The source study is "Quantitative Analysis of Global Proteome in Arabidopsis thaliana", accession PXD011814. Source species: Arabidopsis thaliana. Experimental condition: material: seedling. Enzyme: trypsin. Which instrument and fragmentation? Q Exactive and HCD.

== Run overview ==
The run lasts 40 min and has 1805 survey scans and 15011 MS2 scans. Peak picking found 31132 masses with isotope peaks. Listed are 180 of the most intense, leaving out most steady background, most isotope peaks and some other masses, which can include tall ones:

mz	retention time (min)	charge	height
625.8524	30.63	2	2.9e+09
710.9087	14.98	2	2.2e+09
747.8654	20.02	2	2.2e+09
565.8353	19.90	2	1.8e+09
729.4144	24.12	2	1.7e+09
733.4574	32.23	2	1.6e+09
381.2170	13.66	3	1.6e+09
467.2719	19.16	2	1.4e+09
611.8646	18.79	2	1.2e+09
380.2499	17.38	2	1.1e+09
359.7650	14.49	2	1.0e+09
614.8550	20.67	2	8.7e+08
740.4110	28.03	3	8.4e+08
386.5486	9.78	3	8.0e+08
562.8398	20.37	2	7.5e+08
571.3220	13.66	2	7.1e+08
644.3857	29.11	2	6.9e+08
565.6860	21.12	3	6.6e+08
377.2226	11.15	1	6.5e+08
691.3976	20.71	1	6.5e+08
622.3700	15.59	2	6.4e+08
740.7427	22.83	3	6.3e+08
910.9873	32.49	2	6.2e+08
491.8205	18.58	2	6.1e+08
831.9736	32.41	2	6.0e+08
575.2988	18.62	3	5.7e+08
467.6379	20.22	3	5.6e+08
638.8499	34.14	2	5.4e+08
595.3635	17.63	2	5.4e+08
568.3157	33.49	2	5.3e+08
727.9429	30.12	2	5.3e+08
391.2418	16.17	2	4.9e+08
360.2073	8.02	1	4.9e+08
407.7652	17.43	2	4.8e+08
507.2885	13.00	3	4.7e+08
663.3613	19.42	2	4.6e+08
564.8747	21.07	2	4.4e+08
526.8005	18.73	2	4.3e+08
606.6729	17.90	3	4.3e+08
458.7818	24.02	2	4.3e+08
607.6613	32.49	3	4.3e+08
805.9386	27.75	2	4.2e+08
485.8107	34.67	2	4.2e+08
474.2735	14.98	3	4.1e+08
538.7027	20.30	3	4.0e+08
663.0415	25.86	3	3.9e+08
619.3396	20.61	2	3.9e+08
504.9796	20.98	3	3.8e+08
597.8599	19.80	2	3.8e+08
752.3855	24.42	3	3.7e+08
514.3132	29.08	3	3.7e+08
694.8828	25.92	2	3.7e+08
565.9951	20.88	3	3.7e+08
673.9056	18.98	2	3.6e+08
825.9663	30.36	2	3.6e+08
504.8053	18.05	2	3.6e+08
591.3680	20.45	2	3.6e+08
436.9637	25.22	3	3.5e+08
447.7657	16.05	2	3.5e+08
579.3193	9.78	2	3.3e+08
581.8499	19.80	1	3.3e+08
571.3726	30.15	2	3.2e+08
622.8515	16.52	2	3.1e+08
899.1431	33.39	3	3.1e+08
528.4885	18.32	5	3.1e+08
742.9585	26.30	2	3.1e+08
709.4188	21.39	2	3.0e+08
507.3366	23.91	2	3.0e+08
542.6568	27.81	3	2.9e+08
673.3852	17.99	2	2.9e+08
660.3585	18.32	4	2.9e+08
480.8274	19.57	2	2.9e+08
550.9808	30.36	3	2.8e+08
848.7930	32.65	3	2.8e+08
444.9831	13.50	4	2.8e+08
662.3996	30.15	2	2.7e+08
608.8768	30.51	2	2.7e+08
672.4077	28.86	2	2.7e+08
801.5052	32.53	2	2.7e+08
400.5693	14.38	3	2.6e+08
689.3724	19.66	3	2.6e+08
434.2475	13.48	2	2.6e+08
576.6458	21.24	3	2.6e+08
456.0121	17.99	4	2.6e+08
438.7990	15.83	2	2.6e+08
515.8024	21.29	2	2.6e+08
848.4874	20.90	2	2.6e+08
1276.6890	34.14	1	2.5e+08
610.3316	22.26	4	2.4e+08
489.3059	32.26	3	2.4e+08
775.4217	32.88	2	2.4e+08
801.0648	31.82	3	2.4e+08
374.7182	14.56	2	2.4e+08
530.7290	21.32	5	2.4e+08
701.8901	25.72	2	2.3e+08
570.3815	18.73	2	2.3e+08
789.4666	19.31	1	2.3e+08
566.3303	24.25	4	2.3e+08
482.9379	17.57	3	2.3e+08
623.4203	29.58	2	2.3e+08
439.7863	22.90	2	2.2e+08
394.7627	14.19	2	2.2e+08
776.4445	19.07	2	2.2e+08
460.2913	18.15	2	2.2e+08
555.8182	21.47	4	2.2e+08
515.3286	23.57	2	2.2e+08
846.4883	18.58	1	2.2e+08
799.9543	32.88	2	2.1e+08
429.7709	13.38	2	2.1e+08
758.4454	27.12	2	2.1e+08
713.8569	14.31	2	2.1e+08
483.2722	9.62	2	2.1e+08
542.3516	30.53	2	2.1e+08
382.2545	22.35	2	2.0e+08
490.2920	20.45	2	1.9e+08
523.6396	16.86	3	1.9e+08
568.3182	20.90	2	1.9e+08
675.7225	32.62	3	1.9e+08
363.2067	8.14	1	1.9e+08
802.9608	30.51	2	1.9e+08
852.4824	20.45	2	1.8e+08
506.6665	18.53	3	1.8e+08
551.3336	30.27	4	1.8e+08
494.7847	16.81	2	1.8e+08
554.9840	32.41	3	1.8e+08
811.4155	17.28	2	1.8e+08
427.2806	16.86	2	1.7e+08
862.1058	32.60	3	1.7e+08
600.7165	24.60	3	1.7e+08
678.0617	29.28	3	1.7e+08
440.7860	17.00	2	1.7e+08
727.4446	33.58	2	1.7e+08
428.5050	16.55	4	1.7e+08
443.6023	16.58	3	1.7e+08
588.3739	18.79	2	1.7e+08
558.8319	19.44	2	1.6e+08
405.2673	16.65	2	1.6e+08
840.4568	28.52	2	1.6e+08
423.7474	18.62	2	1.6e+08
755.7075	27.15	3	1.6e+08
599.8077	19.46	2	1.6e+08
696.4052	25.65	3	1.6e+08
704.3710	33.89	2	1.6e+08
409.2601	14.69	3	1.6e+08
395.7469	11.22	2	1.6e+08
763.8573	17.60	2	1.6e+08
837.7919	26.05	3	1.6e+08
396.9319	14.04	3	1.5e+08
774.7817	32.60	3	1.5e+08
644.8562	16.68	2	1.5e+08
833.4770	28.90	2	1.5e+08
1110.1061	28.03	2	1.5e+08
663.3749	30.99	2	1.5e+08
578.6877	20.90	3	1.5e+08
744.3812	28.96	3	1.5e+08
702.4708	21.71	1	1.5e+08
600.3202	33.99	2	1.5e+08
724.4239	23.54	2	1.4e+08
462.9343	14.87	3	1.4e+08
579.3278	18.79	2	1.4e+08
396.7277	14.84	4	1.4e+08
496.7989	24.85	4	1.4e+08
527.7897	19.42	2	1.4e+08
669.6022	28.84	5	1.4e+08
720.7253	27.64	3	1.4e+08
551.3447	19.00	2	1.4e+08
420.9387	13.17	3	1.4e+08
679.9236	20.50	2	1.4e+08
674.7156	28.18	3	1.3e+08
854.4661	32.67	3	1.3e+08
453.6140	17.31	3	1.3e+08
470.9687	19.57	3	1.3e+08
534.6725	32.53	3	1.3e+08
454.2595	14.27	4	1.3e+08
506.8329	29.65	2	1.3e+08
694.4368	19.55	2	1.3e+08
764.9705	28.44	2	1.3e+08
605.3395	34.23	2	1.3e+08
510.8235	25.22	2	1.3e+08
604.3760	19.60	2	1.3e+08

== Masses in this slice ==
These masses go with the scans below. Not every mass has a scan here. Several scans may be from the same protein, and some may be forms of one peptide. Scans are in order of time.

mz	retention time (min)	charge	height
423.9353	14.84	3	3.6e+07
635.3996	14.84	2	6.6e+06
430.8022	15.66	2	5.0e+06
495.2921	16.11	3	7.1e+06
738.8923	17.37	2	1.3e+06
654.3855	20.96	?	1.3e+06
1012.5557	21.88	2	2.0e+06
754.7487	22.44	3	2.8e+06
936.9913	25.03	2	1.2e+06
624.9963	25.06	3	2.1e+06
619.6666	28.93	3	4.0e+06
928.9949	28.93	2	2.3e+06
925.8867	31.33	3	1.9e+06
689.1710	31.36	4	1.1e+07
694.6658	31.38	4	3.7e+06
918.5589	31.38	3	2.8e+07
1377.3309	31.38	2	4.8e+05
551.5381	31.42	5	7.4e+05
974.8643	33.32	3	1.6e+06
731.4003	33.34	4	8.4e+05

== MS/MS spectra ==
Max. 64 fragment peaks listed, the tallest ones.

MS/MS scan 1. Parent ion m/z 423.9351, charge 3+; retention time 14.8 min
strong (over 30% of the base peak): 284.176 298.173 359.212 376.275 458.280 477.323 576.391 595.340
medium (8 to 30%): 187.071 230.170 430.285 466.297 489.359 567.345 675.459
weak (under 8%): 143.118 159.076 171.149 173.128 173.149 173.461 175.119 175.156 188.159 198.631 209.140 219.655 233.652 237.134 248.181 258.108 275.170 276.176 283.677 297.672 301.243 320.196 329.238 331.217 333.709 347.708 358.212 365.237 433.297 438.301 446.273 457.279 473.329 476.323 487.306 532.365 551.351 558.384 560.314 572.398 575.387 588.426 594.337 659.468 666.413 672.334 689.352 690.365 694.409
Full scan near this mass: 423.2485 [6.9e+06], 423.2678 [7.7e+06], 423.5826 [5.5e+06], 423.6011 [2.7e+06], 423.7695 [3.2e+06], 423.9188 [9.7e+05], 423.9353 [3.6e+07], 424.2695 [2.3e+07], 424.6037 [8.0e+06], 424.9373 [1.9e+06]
Putative peptide: (+229.16)-EVHVVTK(+229.16)
Reliability: very high, 99%
Source protein: hypothetical protein (AXX17_At3g48390, A0A384LEC5)
Ion assignments: 376.275 y_1 +K(+229.16), 477.323 y_2 +T, 576.391 y_3 +V, 675.459 y_4 +V, 359.212 b_1 +(+229.16)-E, 458.280 b_2 +V, 595.340 b_3 +H, 298.173 b_3(2+), 694.409 b_4 +V, 347.708 b_4(2+), 558.384 y_3-18, 331.217 a_1, 430.285 a_2, 567.345 a_3, 666.413 a_4, 209.140 int. VH-28, 237.134 int. VH, 230.170 tag ion

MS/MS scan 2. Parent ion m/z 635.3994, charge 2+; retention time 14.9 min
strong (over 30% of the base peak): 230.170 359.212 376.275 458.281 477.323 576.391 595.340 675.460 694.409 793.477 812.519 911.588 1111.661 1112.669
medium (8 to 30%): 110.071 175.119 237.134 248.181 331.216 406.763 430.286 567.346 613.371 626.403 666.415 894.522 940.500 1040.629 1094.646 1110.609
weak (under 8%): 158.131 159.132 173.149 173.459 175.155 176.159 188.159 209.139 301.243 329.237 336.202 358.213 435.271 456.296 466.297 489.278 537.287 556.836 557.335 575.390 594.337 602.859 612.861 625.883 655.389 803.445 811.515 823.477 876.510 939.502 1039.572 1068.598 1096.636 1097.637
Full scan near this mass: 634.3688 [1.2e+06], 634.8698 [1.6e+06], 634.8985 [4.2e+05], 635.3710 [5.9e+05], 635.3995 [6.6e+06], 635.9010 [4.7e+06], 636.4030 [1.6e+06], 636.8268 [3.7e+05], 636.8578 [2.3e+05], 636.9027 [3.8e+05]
Same neutral mass as scan 1, in a different charge state and at about the same time. The peaks in common include that scan's b_1, b_2, b_3, b_4, y_1, y_2, y_3 and y_4.
Putative peptide: (+229.16)-EVHVVTK(+229.16)
Reliability: very high, 99%
Source protein: hypothetical protein (AXX17_At3g48390, A0A384LEC5)
Ion assignments: 376.275 y_1 +K(+229.16), 477.323 y_2 +T, 576.391 y_3 +V, 675.460 y_4 +V, 812.519 y_5 +H, 406.763 y_5(2+), 911.588 y_6 +V, 456.296 y_6(2+), 359.212 b_1 +(+229.16)-E, 458.281 b_2 +V, 595.340 b_3 +H, 694.409 b_4 +V, 793.477 b_5 +V, 894.522 b_6 +T, 876.510 b_6-18, 331.216 a_1, 430.286 a_2, 567.346 a_3, 666.415 a_4, 209.139 int. VH-28, 237.134 int. VH, 336.202 int. VHV, 435.271 int. VHVV, 110.071 imm H, 230.170 tag ion

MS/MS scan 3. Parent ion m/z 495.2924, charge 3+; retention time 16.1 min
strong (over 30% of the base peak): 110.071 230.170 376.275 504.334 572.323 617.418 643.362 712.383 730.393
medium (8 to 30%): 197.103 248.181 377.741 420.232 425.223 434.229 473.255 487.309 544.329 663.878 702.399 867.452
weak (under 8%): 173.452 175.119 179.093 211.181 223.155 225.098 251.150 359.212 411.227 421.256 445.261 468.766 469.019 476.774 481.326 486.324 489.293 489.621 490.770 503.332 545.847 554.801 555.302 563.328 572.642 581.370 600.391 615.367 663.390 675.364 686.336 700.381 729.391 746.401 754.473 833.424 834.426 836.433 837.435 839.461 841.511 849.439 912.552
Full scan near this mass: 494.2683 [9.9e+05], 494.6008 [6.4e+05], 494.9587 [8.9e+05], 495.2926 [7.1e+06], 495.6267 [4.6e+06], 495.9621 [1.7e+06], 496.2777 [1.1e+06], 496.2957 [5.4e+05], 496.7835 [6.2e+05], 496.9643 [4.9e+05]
Putative peptide: (+229.16)-ENVASHLQK(+229.16)
Reliability: very high, 99%
Source protein: RR18 (AXX17_At5g57410, A0A178UBB5) (or a close relative)
Ion assignments: 376.275 y_1 +K(+229.16), 504.334 y_2 +Q, 617.418 y_3 +L, 754.473 y_4 +H, 377.741 y_4(2+), 841.511 y_5 +S, 421.256 y_5(2+), 912.552 y_6 +A, 563.328 y_8(2+) +NV, 359.212 b_1 +(+229.16)-E, 473.255 b_2 +N, 572.323 b_3 +V, 643.362 b_4 +A, 730.393 b_5 +S, 867.452 b_6 +H, 434.229 b_6(2+), 490.770 b_7(2+) +L, 554.801 b_8(2+) +Q, 486.324 y_2-18, 487.309 y_2-17, 600.391 y_3-17, 555.302 b_3-17, 712.383 b_5-18, 849.439 b_6-18, 425.223 b_6-18(2+), 445.261 a_2, 544.329 a_3, 615.367 a_4, 702.399 a_5, 839.461 a_6, 489.293 p-18(3+), 489.621 p-17(3+), 197.103 int. SH-28, 223.155 int. HL-28, 225.098 int. SH, 251.150 int. HL, 110.071 imm H, 230.170 tag ion

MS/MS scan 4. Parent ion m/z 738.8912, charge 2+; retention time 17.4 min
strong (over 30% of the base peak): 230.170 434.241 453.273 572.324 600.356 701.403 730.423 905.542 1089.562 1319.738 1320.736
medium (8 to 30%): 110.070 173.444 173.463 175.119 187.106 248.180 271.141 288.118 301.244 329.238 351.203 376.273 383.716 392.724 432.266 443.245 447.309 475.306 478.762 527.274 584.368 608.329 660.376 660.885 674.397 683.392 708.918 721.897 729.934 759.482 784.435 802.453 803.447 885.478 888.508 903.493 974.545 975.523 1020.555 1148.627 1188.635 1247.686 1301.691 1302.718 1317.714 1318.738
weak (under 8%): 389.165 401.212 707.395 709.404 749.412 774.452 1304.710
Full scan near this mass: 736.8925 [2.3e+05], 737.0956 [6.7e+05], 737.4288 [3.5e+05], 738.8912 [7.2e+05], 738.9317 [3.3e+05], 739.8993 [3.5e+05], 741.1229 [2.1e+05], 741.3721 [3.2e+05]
Putative peptide: (+229.16)-TTPATTTADVQAA
Reliability: high, 95%
Source protein: 28S ribosomal S34 protein (At5g58990, Q9FIL3)
Ion assignments: 432.266 b_2 +(+229.16)-TT, 600.356 b_4 +PA, 701.403 b_5 +T, 802.453 b_6 +T, 903.493 b_7 +T, 974.545 b_8 +A, 1089.562 b_9 +D, 1188.635 b_10 +V, 271.141 y_3-18, 683.392 b_5-18, 784.435 b_6-18, 774.452 a_6, 288.118 int. TAD, 389.165 int. TTAD, 230.170 tag ion

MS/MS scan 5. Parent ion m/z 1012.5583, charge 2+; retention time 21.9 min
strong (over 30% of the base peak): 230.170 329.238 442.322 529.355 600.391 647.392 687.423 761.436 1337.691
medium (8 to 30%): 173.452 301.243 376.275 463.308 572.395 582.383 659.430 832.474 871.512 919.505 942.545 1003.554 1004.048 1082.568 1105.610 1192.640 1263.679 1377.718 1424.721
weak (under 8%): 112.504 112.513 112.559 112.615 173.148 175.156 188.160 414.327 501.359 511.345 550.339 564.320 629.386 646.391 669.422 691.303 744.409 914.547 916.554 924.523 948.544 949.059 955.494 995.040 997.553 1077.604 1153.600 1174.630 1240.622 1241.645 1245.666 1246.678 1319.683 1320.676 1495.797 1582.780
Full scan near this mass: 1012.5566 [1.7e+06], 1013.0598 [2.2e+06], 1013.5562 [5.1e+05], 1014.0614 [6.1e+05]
Putative peptide: (+229.16)-VLSASPSAYSANPSSK(+229.16)
Reliability: very high, 99%
Source protein: Dolichyl-diphosphooligosaccharide--protein glycosyltransferase 48 kDa subunit (OST48, Q944K2)
Ion assignments: 376.275 y_1 +K(+229.16), 463.308 y_2 +S, 550.339 y_3 +S, 647.392 y_4 +P, 761.436 y_5 +N, 832.474 y_6 +A, 919.505 y_7 +S, 1082.568 y_8 +Y, 1153.600 y_9 +A, 1337.691 y_11 +PS, 1424.721 y_12 +S, 1582.780 y_14 +SA, 329.238 b_1 +(+229.16)-V, 442.322 b_2 +L, 529.355 b_3 +S, 600.391 b_4 +A, 687.423 b_5 +S, 871.512 b_7 +PS, 942.545 b_8 +A, 1105.610 b_9 +Y, 1192.640 b_10 +S, 1263.679 b_11 +A, 1377.718 b_12 +N, 629.386 y_4-18, 744.409 y_5-17, 1319.683 y_11-18, 511.345 b_3-18, 582.383 b_4-18, 1174.630 b_10-18, 1245.666 b_11-18, 301.243 a_1, 414.327 a_2, 501.359 a_3, 572.395 a_4, 659.430 a_5, 914.547 a_8, 1003.554 p-18(2+), 1004.048 p-17(2+), 230.170 tag ion, 1246.678 b_11-18+i

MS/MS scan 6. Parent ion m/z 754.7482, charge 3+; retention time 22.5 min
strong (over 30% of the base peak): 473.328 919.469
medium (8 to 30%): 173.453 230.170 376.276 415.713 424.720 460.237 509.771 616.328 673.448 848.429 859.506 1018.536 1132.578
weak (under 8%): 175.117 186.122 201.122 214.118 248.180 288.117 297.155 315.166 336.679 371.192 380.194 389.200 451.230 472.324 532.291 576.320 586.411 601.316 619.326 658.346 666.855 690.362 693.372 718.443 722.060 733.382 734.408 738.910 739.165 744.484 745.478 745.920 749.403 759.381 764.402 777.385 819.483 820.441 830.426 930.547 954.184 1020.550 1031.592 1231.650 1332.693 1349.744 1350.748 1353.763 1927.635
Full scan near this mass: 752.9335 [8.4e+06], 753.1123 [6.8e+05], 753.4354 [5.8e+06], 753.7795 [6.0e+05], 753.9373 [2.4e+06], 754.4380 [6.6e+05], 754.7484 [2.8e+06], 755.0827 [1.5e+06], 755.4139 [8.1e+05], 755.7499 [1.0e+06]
Putative peptide: (+229.16)-SSQSASAAVNVTADASIPK(+229.16)
Reliability: very high, 99%
Source protein: NADPH-dependent alkenal/one oxidoreductase, chloroplastic (AOR, Q9ZUC1)
Ion assignments: 376.276 y_1 +K(+229.16), 473.328 y_2 +P, 586.411 y_3 +I, 673.448 y_4 +S, 744.484 y_5 +A, 859.506 y_6 +D, 930.547 y_7 +A, 1031.592 y_8 +T, 532.291 b_3 +(+229.16)-SSQ, 619.326 b_4 +S, 690.362 b_5 +A, 777.385 b_6 +S, 848.429 b_7 +A, 919.469 b_8 +A, 1018.536 b_9 +V, 1132.578 b_10 +N, 1231.650 b_11 +V, 1332.693 b_12 +T, 601.316 b_4-18, 759.381 b_6-18, 830.426 b_7-18, 749.403 a_6, 186.122 int. VN-28, 201.122 int. VT, 214.118 int. VN, 288.117 int. TAD, 297.155 int. NVT-18, 315.166 int. NVT, 230.170 tag ion

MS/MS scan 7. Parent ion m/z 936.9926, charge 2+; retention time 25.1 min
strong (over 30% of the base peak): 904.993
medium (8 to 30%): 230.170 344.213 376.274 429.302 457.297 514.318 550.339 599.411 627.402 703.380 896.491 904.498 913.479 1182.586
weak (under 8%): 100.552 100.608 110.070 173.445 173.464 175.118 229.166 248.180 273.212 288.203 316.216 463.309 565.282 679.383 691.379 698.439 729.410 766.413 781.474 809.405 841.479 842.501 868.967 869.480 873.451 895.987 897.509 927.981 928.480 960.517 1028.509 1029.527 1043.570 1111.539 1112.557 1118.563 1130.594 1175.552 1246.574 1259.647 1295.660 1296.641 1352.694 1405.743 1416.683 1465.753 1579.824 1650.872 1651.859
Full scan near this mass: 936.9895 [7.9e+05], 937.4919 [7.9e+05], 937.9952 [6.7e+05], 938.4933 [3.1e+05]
Putative peptide: (+229.16)-NIGIAM(+15.99)DFSESSK(+229.16)
Reliability: very high, 99%
Source protein: hypothetical protein (AXX17_At3g48390, A0A384LEC5)
Ion assignments: 376.274 y_1 +K(+229.16), 463.309 y_2 +S, 550.339 y_3 +S, 679.383 y_4 +E, 766.413 y_5 +S, 913.479 y_6 +F, 1028.509 y_7 +D, 1175.552 y_8 +M(+15.99), 1246.574 y_9 +A, 1416.683 y_11 +GI, 344.213 b_1 +(+229.16)-N, 457.297 b_2 +I, 514.318 b_3 +G, 627.402 b_4 +I, 698.439 b_5 +A, 1111.539 y_8-64, 1182.586 y_9-64, 1295.660 y_10-64, 1352.694 y_11-64, 781.474 b_6-64, 1043.570 b_8-64, 1259.647 b_10-64, 316.216 a_1, 429.302 a_2, 599.411 a_4, 904.993 p-64(2+), 927.981 p-18(2+), 928.480 p-17(2+), 230.170 tag ion

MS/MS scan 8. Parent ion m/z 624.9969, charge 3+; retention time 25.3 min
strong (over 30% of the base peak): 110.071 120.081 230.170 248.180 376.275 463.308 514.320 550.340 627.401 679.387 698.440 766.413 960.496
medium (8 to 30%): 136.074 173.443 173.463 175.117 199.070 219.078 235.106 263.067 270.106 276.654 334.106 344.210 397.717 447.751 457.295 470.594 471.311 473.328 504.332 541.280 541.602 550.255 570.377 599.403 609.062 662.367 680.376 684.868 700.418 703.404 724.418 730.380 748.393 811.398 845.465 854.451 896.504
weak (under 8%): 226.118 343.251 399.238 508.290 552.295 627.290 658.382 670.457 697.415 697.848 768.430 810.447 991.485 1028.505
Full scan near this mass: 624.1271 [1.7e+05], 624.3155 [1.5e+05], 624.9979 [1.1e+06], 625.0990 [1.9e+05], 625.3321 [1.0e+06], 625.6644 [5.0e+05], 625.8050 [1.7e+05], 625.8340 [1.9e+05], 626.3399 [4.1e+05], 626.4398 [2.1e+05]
The same neutral mass as scan 7, at another charge and at about the same time. Shared peaks include that scan's b_4, b_5, y_1, y_2, y_3, y_4, y_5 and y_7.
Putative peptide: (+229.16)-NIGIAM(+15.99)DFSESSK(+229.16)
Reliability: very high, 99%
Source protein: hypothetical protein (AXX17_At3g48390, A0A384LEC5)
Ion assignments: 376.275 y_1 +K(+229.16), 463.308 y_2 +S, 550.340 y_3 +S, 679.387 y_4 +E, 766.413 y_5 +S, 1028.505 y_7 +DF, 344.210 b_1 +(+229.16)-N, 457.295 b_2 +I, 514.320 b_3 +G, 627.401 b_4 +I, 698.440 b_5 +A, 845.465 b_6 +M(+15.99), 960.496 b_7 +D, 662.367 y_4-17, 748.393 y_5-18, 896.504 b_7-64, 599.403 a_4, 219.078 int. AM(+15.99), 235.106 int. FS, 263.067 int. M(+15.99)D, 334.106 int. AM(+15.99)D, 120.081 imm F, 230.170 tag ion

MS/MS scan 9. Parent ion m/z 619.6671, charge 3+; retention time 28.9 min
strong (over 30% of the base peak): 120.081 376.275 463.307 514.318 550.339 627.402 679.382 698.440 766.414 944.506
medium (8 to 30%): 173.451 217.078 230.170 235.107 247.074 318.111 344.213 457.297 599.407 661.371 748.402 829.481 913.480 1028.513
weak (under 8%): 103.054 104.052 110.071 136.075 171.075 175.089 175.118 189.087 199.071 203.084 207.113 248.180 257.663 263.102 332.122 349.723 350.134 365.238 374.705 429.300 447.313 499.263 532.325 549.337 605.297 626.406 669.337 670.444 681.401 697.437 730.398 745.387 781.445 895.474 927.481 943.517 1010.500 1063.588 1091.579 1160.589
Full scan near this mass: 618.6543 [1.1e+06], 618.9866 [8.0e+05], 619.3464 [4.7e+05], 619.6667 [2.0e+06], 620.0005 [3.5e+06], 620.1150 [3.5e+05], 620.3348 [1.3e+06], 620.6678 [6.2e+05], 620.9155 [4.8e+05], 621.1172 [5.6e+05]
Compared with scan 8, this peptide measures about 15.99 Da lighter. The peaks in common include scan 8's b_4, b_5, y_1, y_2, y_3, y_4, y_5 and y_7. Shifted by that mass: that scan's b_6 to 829.481, b_7 to 944.506.
Putative peptide: (+229.16)-NIGIAMDFSESSK(+229.16)
Reliability: very high, 99%
Source protein: hypothetical protein (AXX17_At3g48390, A0A384LEC5)
Ion assignments: 376.275 y_1 +K(+229.16), 463.307 y_2 +S, 550.339 y_3 +S, 679.382 y_4 +E, 766.414 y_5 +S, 913.480 y_6 +F, 1028.513 y_7 +D, 344.213 b_1 +(+229.16)-N, 457.297 b_2 +I, 514.318 b_3 +G, 627.402 b_4 +I, 698.440 b_5 +A, 829.481 b_6 +M, 944.506 b_7 +D, 1091.579 b_8 +F, 532.325 y_3-18, 661.371 y_4-18, 748.402 y_5-18, 374.705 y_5-18(2+), 895.474 y_6-18, 1010.500 y_7-18, 927.481 b_7-17, 1160.589 b_9-18, 429.300 a_2, 599.407 a_4, 670.444 a_5, 175.089 int. AM-28, 203.084 int. AM, 207.113 int. FS-28, 235.107 int. FS, 247.074 int. MD, 263.102 int. DF, 318.111 int. AMD, 332.122 int. DFS-18, 350.134 int. DFS, 104.052 imm M, 120.081 imm F, 230.170 tag ion

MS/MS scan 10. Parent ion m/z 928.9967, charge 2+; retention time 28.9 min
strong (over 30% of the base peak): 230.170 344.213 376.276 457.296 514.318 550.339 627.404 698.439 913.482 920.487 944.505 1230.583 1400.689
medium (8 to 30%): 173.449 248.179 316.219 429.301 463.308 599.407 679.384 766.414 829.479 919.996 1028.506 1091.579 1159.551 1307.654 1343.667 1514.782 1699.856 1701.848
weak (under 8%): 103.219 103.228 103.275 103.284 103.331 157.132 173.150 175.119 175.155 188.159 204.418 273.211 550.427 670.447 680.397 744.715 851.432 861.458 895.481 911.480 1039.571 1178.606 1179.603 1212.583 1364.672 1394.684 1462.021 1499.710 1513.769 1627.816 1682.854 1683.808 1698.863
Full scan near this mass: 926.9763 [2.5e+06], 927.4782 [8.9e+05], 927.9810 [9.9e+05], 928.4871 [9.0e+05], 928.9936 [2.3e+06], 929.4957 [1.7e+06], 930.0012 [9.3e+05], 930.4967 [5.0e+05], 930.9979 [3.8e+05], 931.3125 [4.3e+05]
The same neutral mass as scan 9, in a different charge state and at about the same time. Recurring here: scan 9's b_8, y_1, y_2, y_3, y_4, y_5, y_6 and y_7.
Putative peptide: (+229.16)-NIGIAMDFSESSK(+229.16)
Reliability: very high, 99%
Source protein: hypothetical protein (AXX17_At3g48390, A0A384LEC5)
Ion assignments: 376.276 y_1 +K(+229.16), 463.308 y_2 +S, 550.339 y_3 +S, 679.384 y_4 +E, 766.414 y_5 +S, 913.482 y_6 +F, 1028.506 y_7 +D, 1159.551 y_8 +M, 1230.583 y_9 +A, 1343.667 y_10 +I, 1400.689 y_11 +G, 1513.769 y_12 +I, 344.213 b_1 +(+229.16)-N, 457.296 b_2 +I, 514.318 b_3 +G, 627.404 b_4 +I, 698.439 b_5 +A, 829.479 b_6 +M, 944.505 b_7 +D, 1091.579 b_8 +F, 1178.606 b_9 +S, 1307.654 b_10 +E, 1394.684 b_11 +S, 1212.583 y_9-18, 316.219 a_1, 429.301 a_2, 599.407 a_4, 670.447 a_5, 919.996 p-18(2+), 920.487 p-17(2+), 230.170 tag ion, 1179.603 b_9+i, 1514.782 y_12+i

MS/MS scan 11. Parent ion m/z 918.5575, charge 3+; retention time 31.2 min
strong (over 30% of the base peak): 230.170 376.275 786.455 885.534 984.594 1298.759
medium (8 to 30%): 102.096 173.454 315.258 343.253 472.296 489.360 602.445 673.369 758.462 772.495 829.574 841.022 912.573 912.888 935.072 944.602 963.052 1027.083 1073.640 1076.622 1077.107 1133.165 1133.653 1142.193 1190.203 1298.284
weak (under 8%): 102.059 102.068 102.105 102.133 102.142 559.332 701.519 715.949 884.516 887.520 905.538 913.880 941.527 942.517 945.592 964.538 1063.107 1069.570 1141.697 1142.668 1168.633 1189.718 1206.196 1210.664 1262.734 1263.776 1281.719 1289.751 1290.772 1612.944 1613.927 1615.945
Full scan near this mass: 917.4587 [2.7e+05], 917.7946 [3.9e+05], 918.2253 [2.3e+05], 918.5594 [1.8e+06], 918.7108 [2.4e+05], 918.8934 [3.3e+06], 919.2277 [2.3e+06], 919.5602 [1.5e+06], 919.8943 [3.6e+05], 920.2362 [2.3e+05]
Putative peptide: (+229.16)-LESNIVVPEIK(+229.16)EDQVLIK(+229.16)
Reliability: very high, 99%
Source protein: NADPH-dependent alkenal/one oxidoreductase, chloroplastic (AOR, Q9ZUC1)
Ion assignments: 376.275 y_1 +K(+229.16), 489.360 y_2 +I, 602.445 y_3 +L, 701.519 y_4 +V, 829.574 y_5 +Q, 944.602 y_6 +D, 1073.640 y_7 +E, 715.949 y_8(2+) +K(+229.16), 772.495 y_9(2+) +I, 935.072 y_12(2+) +VPE, 1141.697 y_16(2+), 1206.196 y_17(2+) +E, 343.253 b_1 +(+229.16)-L, 472.296 b_2 +E, 559.332 b_3 +S, 673.369 b_4 +N, 786.455 b_5 +I, 885.534 b_6 +V, 984.594 b_7 +V, 1210.664 b_9 +PE, 841.022 b_11(2+) +IK(+229.16), 905.538 b_12(2+) +E, 963.052 b_13(2+) +D, 1027.083 b_14(2+) +Q, 1076.622 b_15(2+) +V, 1133.165 b_16(2+) +L, 1189.718 b_17(2+) +I, 315.258 a_1, 758.462 a_5, 912.573 p-18(3+), 912.888 p-17(3+), 230.170 tag ion, 1142.193 y_16(2+)+i

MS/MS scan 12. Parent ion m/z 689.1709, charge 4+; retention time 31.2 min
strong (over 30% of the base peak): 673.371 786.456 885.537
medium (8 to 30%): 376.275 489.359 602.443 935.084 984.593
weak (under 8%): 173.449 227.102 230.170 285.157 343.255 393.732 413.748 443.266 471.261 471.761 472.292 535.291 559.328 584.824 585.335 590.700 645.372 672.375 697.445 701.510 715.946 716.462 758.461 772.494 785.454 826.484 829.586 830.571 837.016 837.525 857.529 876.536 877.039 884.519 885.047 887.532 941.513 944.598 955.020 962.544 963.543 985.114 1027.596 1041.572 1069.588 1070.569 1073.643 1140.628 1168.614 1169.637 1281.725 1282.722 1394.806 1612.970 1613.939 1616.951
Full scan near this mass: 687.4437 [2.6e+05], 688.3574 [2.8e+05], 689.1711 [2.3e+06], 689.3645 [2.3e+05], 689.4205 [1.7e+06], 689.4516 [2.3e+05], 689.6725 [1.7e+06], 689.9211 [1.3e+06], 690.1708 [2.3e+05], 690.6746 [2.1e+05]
Same neutral mass as scan 11, at another charge and at about the same time. Recurring here: that scan's y_2, y_3, y_4, y_6, y_7, y_8(2+), y_9(2+) and y_12(2+).
Putative peptide: (+229.16)-LESNIVVPEIK(+229.16)EDQVLIK(+229.16)
Reliability: very high, 99%
Source protein: NADPH-dependent alkenal/one oxidoreductase, chloroplastic (AOR, Q9ZUC1)
Ion assignments: 376.275 y_1 +K(+229.16), 489.359 y_2 +I, 602.443 y_3 +L, 701.510 y_4 +V, 944.598 y_6 +DQ, 1073.643 y_7 +E, 715.946 y_8(2+) +K(+229.16), 772.494 y_9(2+) +I, 837.016 y_10(2+) +E, 590.700 y_11(3+) +P, 935.084 y_12(2+) +V, 343.255 b_1 +(+229.16)-L, 472.292 b_2 +E, 559.328 b_3 +S, 673.371 b_4 +N, 786.456 b_5 +I, 984.593 b_7 +VV, 876.536 y_11-18(2+), 877.039 y_11-17(2+), 645.372 a_4, 758.461 a_5, 227.102 int. PE, 697.445 int. PEIK(+229.16), 826.484 int. PEIK(+229.16)E, 941.513 int. PEIK(+229.16)ED, 230.170 tag ion, 837.525 y_10(2+)+i

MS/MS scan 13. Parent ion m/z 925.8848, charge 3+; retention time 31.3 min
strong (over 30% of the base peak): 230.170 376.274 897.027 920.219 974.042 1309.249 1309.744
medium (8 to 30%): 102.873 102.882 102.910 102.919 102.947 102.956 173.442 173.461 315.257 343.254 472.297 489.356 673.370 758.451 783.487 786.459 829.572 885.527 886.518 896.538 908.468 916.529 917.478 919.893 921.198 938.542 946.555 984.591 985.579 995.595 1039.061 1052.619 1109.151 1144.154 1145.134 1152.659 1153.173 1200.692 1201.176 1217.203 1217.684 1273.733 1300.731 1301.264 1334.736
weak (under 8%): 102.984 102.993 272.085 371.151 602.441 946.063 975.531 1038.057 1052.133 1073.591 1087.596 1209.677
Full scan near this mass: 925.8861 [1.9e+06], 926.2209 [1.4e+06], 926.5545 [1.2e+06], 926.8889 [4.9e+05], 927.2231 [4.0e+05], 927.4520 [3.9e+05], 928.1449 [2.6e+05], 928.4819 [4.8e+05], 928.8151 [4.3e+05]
Compared with scan 12, the neutral mass is about 21.98 Da heavier. Recurring here: scan 12's b_1, b_2, b_4, b_5, b_7, y_1, y_2 and y_3. Shifted by that mass, divided by the ion's charge: scan 12's y_12(2+) to 946.063.
Putative peptide: (+229.16)-LESNIVVPEIK(+229.16)EDQVLIK(+229.16) with a sodium ion in place of a proton (+21.982 Da) (unlocalised)
Reliability: high, 90%
Source protein: NADPH-dependent alkenal/one oxidoreductase, chloroplastic (AOR, Q9ZUC1)
Ion assignments: 376.274 y_1 +K(+229.16), 489.356 y_2 +I, 602.441 y_3 +L, 829.572 y_5 +QV, 896.538 y_11(2+), 946.063 y_12(2+) +V, 995.595 y_13(2+) +V, 1052.133 y_14(2+) +I, 1109.151 y_15(2+) +N, 1152.659 y_16(2+) +S, 1217.203 y_17(2+) +E, 343.254 b_1 +(+229.16)-L, 472.297 b_2 +E, 673.370 b_4 +SN, 786.459 b_5 +I, 885.527 b_6 +V, 984.591 b_7 +V, 916.529 b_12(2+), 974.042 b_13(2+) +D, 1038.057 b_14(2+) +Q, 1087.596 b_15(2+) +V, 1144.154 b_16(2+) +L, 1200.692 b_17(2+) +I, 315.257 a_1, 919.893 p-18(3+), 920.219 p-17(3+), 230.170 tag ion

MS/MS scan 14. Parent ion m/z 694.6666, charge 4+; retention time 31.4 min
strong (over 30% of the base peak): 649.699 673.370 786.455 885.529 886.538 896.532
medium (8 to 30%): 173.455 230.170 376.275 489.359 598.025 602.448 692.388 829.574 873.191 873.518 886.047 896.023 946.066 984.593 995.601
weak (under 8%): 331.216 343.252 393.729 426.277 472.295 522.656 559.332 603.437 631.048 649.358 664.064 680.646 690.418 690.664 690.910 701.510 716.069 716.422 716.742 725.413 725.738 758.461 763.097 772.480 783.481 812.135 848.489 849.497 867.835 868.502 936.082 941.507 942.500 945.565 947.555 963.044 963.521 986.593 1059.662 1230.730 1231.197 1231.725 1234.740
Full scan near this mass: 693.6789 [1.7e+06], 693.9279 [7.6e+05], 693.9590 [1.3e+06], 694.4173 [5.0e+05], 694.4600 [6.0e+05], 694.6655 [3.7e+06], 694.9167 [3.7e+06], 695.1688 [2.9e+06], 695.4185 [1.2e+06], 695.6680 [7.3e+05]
The same neutral mass and time as scan 13, whose b_6, b_7, y_2, y_3, y_5, y_11(2+), y_12(2+) and y_13(2+) recur. So it is probably the same peptide, although on its own this scan gives no match.
Putative peptide: unassigned

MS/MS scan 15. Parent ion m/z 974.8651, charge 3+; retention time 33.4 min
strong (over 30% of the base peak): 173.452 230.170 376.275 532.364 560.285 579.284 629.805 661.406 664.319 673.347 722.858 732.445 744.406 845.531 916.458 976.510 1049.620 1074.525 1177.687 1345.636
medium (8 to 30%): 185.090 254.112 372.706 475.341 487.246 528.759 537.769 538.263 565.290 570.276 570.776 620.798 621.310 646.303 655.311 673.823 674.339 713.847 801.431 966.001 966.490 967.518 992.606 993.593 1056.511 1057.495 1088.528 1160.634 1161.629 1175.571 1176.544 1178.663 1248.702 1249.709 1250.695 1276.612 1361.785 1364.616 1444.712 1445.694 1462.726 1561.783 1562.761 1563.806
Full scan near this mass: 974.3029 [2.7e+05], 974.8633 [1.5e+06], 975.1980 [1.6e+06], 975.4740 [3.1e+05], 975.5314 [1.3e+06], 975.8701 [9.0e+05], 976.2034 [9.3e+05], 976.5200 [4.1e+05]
Putative peptide: (+229.16)-TNDLAGDGTTTSVVLAQGFIAEGVK(+229.16)
Reliability: very high, 99%
Source protein: Chaperonin 60 subunit beta 1, chloroplastic (CPN60B1, P21240) (or a close relative)
Ion assignments: 376.275 y_1 +K(+229.16), 475.341 y_2 +V, 532.364 y_3 +G, 661.406 y_4 +E, 732.445 y_5 +A, 845.531 y_6 +I, 992.606 y_7 +F, 1049.620 y_8 +G, 1177.687 y_9 +Q, 1248.702 y_10 +A, 1361.785 y_11 +L, 560.285 b_3 +(+229.16)-TND, 744.406 b_5 +LA, 801.431 b_6 +G, 916.458 b_7 +D, 1074.525 b_9 +GT, 1175.571 b_10 +T, 1276.612 b_11 +T, 1462.726 b_13 +SV, 1561.783 b_14 +V, 1160.634 y_9-17, 1056.511 b_9-18, 1057.495 b_9-17, 1345.636 b_12-18, 1444.712 b_13-18, 1445.694 b_13-17, 230.170 tag ion, 1161.629 y_9-17+i, 1249.709 y_10+i

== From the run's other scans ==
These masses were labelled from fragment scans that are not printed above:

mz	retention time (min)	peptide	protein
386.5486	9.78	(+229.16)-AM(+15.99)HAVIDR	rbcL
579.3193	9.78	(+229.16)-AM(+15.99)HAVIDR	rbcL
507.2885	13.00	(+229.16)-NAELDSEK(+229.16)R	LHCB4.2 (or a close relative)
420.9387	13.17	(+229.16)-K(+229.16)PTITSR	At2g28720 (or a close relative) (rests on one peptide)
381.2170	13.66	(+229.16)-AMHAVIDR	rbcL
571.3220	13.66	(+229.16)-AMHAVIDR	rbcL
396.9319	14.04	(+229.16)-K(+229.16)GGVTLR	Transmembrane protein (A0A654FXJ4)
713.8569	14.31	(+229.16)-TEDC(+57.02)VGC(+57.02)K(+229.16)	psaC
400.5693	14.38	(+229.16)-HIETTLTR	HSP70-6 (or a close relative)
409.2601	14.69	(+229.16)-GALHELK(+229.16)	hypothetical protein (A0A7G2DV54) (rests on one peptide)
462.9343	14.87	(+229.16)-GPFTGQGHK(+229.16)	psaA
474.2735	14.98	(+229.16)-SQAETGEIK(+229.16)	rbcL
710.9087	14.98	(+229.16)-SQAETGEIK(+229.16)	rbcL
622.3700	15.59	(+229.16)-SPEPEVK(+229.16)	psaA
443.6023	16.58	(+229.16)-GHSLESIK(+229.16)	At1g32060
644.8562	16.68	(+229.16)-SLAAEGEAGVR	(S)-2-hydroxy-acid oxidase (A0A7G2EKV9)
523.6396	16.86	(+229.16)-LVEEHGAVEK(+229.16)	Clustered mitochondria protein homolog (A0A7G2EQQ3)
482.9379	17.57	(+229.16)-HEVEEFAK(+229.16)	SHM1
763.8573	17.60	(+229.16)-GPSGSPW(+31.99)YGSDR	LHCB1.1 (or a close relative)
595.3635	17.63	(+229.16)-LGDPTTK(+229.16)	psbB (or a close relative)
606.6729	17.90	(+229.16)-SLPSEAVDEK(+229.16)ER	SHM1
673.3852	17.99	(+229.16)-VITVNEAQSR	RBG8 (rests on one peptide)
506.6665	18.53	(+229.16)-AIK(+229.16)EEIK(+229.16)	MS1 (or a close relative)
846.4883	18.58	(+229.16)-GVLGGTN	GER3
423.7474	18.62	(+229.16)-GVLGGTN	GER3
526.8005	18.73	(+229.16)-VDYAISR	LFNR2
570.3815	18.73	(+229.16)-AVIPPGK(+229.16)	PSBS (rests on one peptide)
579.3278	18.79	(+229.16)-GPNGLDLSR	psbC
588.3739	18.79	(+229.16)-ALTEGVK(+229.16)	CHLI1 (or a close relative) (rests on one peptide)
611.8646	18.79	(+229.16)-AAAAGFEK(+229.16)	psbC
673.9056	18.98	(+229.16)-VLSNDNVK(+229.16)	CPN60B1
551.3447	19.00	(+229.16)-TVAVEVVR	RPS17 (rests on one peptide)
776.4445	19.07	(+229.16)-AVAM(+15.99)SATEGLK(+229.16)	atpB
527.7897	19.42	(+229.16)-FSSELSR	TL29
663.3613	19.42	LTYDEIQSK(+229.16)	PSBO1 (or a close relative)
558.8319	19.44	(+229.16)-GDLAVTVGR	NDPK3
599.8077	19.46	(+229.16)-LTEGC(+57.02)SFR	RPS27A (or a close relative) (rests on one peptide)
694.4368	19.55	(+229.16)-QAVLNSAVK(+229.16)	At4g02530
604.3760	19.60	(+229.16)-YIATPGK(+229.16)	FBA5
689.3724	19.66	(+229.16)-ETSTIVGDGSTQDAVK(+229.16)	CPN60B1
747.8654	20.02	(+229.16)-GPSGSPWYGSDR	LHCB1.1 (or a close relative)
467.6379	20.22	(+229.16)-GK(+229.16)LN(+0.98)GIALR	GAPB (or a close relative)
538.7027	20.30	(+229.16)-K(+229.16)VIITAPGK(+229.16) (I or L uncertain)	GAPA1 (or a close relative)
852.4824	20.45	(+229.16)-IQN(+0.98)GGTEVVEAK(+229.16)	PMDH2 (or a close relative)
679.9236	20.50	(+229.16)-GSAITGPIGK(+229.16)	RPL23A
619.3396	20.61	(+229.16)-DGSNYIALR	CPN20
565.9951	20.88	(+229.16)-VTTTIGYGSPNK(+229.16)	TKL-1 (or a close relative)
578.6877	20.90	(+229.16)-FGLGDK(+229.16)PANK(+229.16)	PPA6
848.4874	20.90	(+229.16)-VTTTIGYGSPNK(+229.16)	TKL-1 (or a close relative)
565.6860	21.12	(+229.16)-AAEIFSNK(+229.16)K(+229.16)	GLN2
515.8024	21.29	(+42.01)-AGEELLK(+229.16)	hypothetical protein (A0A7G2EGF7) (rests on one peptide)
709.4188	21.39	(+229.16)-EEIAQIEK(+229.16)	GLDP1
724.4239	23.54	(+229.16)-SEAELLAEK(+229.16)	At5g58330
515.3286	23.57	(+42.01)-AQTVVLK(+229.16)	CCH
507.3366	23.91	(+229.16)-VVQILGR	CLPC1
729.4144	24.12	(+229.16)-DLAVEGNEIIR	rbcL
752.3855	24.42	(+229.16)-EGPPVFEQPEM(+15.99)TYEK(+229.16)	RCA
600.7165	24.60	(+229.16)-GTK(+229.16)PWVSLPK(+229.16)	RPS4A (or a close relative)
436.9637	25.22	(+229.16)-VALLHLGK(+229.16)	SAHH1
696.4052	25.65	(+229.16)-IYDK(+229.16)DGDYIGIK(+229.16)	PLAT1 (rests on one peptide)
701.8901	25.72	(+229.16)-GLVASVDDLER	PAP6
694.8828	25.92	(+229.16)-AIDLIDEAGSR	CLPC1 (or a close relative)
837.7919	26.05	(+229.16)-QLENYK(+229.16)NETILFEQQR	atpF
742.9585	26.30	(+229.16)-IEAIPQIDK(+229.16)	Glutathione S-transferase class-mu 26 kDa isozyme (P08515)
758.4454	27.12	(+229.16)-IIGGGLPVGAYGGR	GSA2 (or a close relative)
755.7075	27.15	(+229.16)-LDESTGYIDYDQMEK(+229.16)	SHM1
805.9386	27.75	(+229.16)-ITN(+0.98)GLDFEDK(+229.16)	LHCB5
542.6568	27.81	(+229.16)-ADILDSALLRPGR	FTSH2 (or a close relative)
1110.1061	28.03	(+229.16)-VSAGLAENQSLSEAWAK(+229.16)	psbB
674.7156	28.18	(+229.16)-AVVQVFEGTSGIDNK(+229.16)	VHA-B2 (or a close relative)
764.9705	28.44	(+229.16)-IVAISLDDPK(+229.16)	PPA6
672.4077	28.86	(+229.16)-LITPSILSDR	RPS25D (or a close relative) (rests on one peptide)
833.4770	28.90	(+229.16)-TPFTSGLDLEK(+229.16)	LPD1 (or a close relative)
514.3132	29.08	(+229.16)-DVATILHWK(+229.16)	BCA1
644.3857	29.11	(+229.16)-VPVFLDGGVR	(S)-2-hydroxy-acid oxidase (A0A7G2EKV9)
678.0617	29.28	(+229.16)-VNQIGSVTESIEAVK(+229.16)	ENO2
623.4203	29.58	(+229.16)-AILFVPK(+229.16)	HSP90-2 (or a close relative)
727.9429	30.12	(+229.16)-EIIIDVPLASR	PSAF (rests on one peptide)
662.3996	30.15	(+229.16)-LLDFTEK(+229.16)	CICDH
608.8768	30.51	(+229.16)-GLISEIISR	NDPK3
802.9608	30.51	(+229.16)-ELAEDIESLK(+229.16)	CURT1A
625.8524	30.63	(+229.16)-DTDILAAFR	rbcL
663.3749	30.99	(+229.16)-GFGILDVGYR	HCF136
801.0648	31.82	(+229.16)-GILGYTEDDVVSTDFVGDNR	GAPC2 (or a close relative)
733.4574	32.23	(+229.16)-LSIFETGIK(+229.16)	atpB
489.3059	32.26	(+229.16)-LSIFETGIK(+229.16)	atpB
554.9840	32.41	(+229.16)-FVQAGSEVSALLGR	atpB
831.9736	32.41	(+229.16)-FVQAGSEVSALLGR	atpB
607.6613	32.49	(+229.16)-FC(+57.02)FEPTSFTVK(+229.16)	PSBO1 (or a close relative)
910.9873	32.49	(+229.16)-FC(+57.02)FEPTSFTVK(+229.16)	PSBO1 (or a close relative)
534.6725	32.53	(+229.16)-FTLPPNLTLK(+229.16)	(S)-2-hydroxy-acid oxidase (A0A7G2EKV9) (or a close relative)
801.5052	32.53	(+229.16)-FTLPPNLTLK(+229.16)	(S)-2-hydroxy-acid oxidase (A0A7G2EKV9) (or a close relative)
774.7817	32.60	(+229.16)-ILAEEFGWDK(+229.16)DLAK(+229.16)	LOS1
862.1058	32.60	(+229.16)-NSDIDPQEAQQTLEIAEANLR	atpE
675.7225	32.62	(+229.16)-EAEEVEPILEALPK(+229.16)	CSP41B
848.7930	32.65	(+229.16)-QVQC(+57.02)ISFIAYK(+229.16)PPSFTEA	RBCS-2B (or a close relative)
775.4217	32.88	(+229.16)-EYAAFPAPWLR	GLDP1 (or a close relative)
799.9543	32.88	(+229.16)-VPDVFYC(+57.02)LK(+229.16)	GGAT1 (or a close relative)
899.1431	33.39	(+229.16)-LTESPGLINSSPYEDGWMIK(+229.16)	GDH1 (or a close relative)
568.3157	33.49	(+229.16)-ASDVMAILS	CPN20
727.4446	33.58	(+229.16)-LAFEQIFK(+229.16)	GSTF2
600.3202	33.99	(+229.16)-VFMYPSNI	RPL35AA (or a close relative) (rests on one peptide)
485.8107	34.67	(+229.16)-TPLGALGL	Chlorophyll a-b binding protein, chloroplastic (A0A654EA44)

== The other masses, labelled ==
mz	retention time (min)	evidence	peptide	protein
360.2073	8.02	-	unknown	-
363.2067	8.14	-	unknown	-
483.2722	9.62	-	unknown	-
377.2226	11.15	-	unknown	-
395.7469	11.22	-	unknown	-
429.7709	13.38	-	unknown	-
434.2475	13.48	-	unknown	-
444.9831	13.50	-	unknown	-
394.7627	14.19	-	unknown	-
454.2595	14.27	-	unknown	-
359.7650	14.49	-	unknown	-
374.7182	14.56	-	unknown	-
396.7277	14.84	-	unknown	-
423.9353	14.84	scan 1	(+229.16)-EVHVVTK(+229.16)	hypothetical protein (A0A384LEC5)
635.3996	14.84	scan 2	(+229.16)-EVHVVTK(+229.16)	hypothetical protein (A0A384LEC5)
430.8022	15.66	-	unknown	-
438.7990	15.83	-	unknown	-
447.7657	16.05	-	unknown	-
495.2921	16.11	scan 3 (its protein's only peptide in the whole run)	(+229.16)-ENVASHLQK(+229.16)	RR18 (A0A178UBB5) (or a close relative) (rests on one peptide)
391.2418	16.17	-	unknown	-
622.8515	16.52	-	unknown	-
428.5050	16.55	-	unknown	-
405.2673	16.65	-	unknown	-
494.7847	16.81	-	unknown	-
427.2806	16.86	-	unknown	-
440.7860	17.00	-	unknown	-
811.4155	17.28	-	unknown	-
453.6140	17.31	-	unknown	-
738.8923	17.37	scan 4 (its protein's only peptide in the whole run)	(+229.16)-TTPATTTADVQAA	28S ribosomal S34 protein (Q9FIL3) (rests on one peptide)
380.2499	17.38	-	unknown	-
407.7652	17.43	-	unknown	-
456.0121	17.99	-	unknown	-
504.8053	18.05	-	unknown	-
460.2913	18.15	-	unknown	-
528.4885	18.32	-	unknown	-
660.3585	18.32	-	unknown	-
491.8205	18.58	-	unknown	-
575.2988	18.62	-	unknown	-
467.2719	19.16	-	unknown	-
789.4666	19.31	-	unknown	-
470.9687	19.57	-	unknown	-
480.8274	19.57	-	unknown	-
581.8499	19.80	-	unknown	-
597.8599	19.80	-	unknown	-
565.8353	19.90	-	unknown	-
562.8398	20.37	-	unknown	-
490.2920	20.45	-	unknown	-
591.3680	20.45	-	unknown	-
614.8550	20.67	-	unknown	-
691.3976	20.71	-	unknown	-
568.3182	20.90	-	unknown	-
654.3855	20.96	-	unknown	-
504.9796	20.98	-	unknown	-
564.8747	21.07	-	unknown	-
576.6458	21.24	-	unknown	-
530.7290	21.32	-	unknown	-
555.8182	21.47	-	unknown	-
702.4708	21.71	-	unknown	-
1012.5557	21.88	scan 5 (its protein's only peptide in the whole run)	(+229.16)-VLSASPSAYSANPSSK(+229.16)	OST48 (rests on one peptide)
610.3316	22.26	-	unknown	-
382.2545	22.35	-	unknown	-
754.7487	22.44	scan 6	(+229.16)-SSQSASAAVNVTADASIPK(+229.16)	AOR
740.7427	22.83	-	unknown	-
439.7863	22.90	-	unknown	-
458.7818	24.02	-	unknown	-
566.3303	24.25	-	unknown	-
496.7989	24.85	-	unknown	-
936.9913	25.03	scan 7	(+229.16)-NIGIAM(+15.99)DFSESSK(+229.16)	hypothetical protein (A0A384LEC5)
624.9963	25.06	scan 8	(+229.16)-NIGIAM(+15.99)DFSESSK(+229.16)	hypothetical protein (A0A384LEC5)
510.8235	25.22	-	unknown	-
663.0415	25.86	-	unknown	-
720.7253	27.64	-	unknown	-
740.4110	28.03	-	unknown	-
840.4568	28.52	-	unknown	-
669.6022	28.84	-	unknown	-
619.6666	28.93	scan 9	(+229.16)-NIGIAMDFSESSK(+229.16)	hypothetical protein (A0A384LEC5)
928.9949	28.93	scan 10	(+229.16)-NIGIAMDFSESSK(+229.16)	hypothetical protein (A0A384LEC5)
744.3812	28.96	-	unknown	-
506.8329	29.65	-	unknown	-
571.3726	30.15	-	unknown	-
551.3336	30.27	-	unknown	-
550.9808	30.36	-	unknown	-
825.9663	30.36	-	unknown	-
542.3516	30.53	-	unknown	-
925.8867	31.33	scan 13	(+229.16)-LESNIVVPEIK(+229.16)EDQVLIK(+229.16) + a sodium ion in place of a proton (+21.982 Da) (site open)	AOR
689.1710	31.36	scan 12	(+229.16)-LESNIVVPEIK(+229.16)EDQVLIK(+229.16)	AOR
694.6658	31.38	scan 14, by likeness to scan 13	(+229.16)-LESNIVVPEIK(+229.16)EDQVLIK(+229.16) + a sodium ion in place of a proton (+21.982 Da) (site open)	AOR
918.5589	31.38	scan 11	(+229.16)-LESNIVVPEIK(+229.16)EDQVLIK(+229.16)	AOR
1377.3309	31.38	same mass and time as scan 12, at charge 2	(+229.16)-LESNIVVPEIK(+229.16)EDQVLIK(+229.16)	AOR
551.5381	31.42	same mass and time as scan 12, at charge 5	(+229.16)-LESNIVVPEIK(+229.16)EDQVLIK(+229.16)	AOR
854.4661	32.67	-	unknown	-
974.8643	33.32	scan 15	(+229.16)-TNDLAGDGTTTSVVLAQGFIAEGVK(+229.16)	CPN60B1 (or a close relative)
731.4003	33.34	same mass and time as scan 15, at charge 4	(+229.16)-TNDLAGDGTTTSVVLAQGFIAEGVK(+229.16)	CPN60B1 (or a close relative)
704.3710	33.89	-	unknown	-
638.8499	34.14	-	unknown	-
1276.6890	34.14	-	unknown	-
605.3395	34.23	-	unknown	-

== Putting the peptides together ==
- Scans 1, 2, 7, 8, 9 and 10: 2 peptides of hypothetical protein (AXX17_At3g48390, A0A384LEC5). These scans cover residues 6-18 and 95-101 of its 160 residues.
- Scans 6, 11, 12 and 13: 2 peptides of NADPH-dependent alkenal/one oxidoreductase, chloroplastic (AOR, Q9ZUC1). These scans cover residues 58-76 and 94-111 of its 386 residues.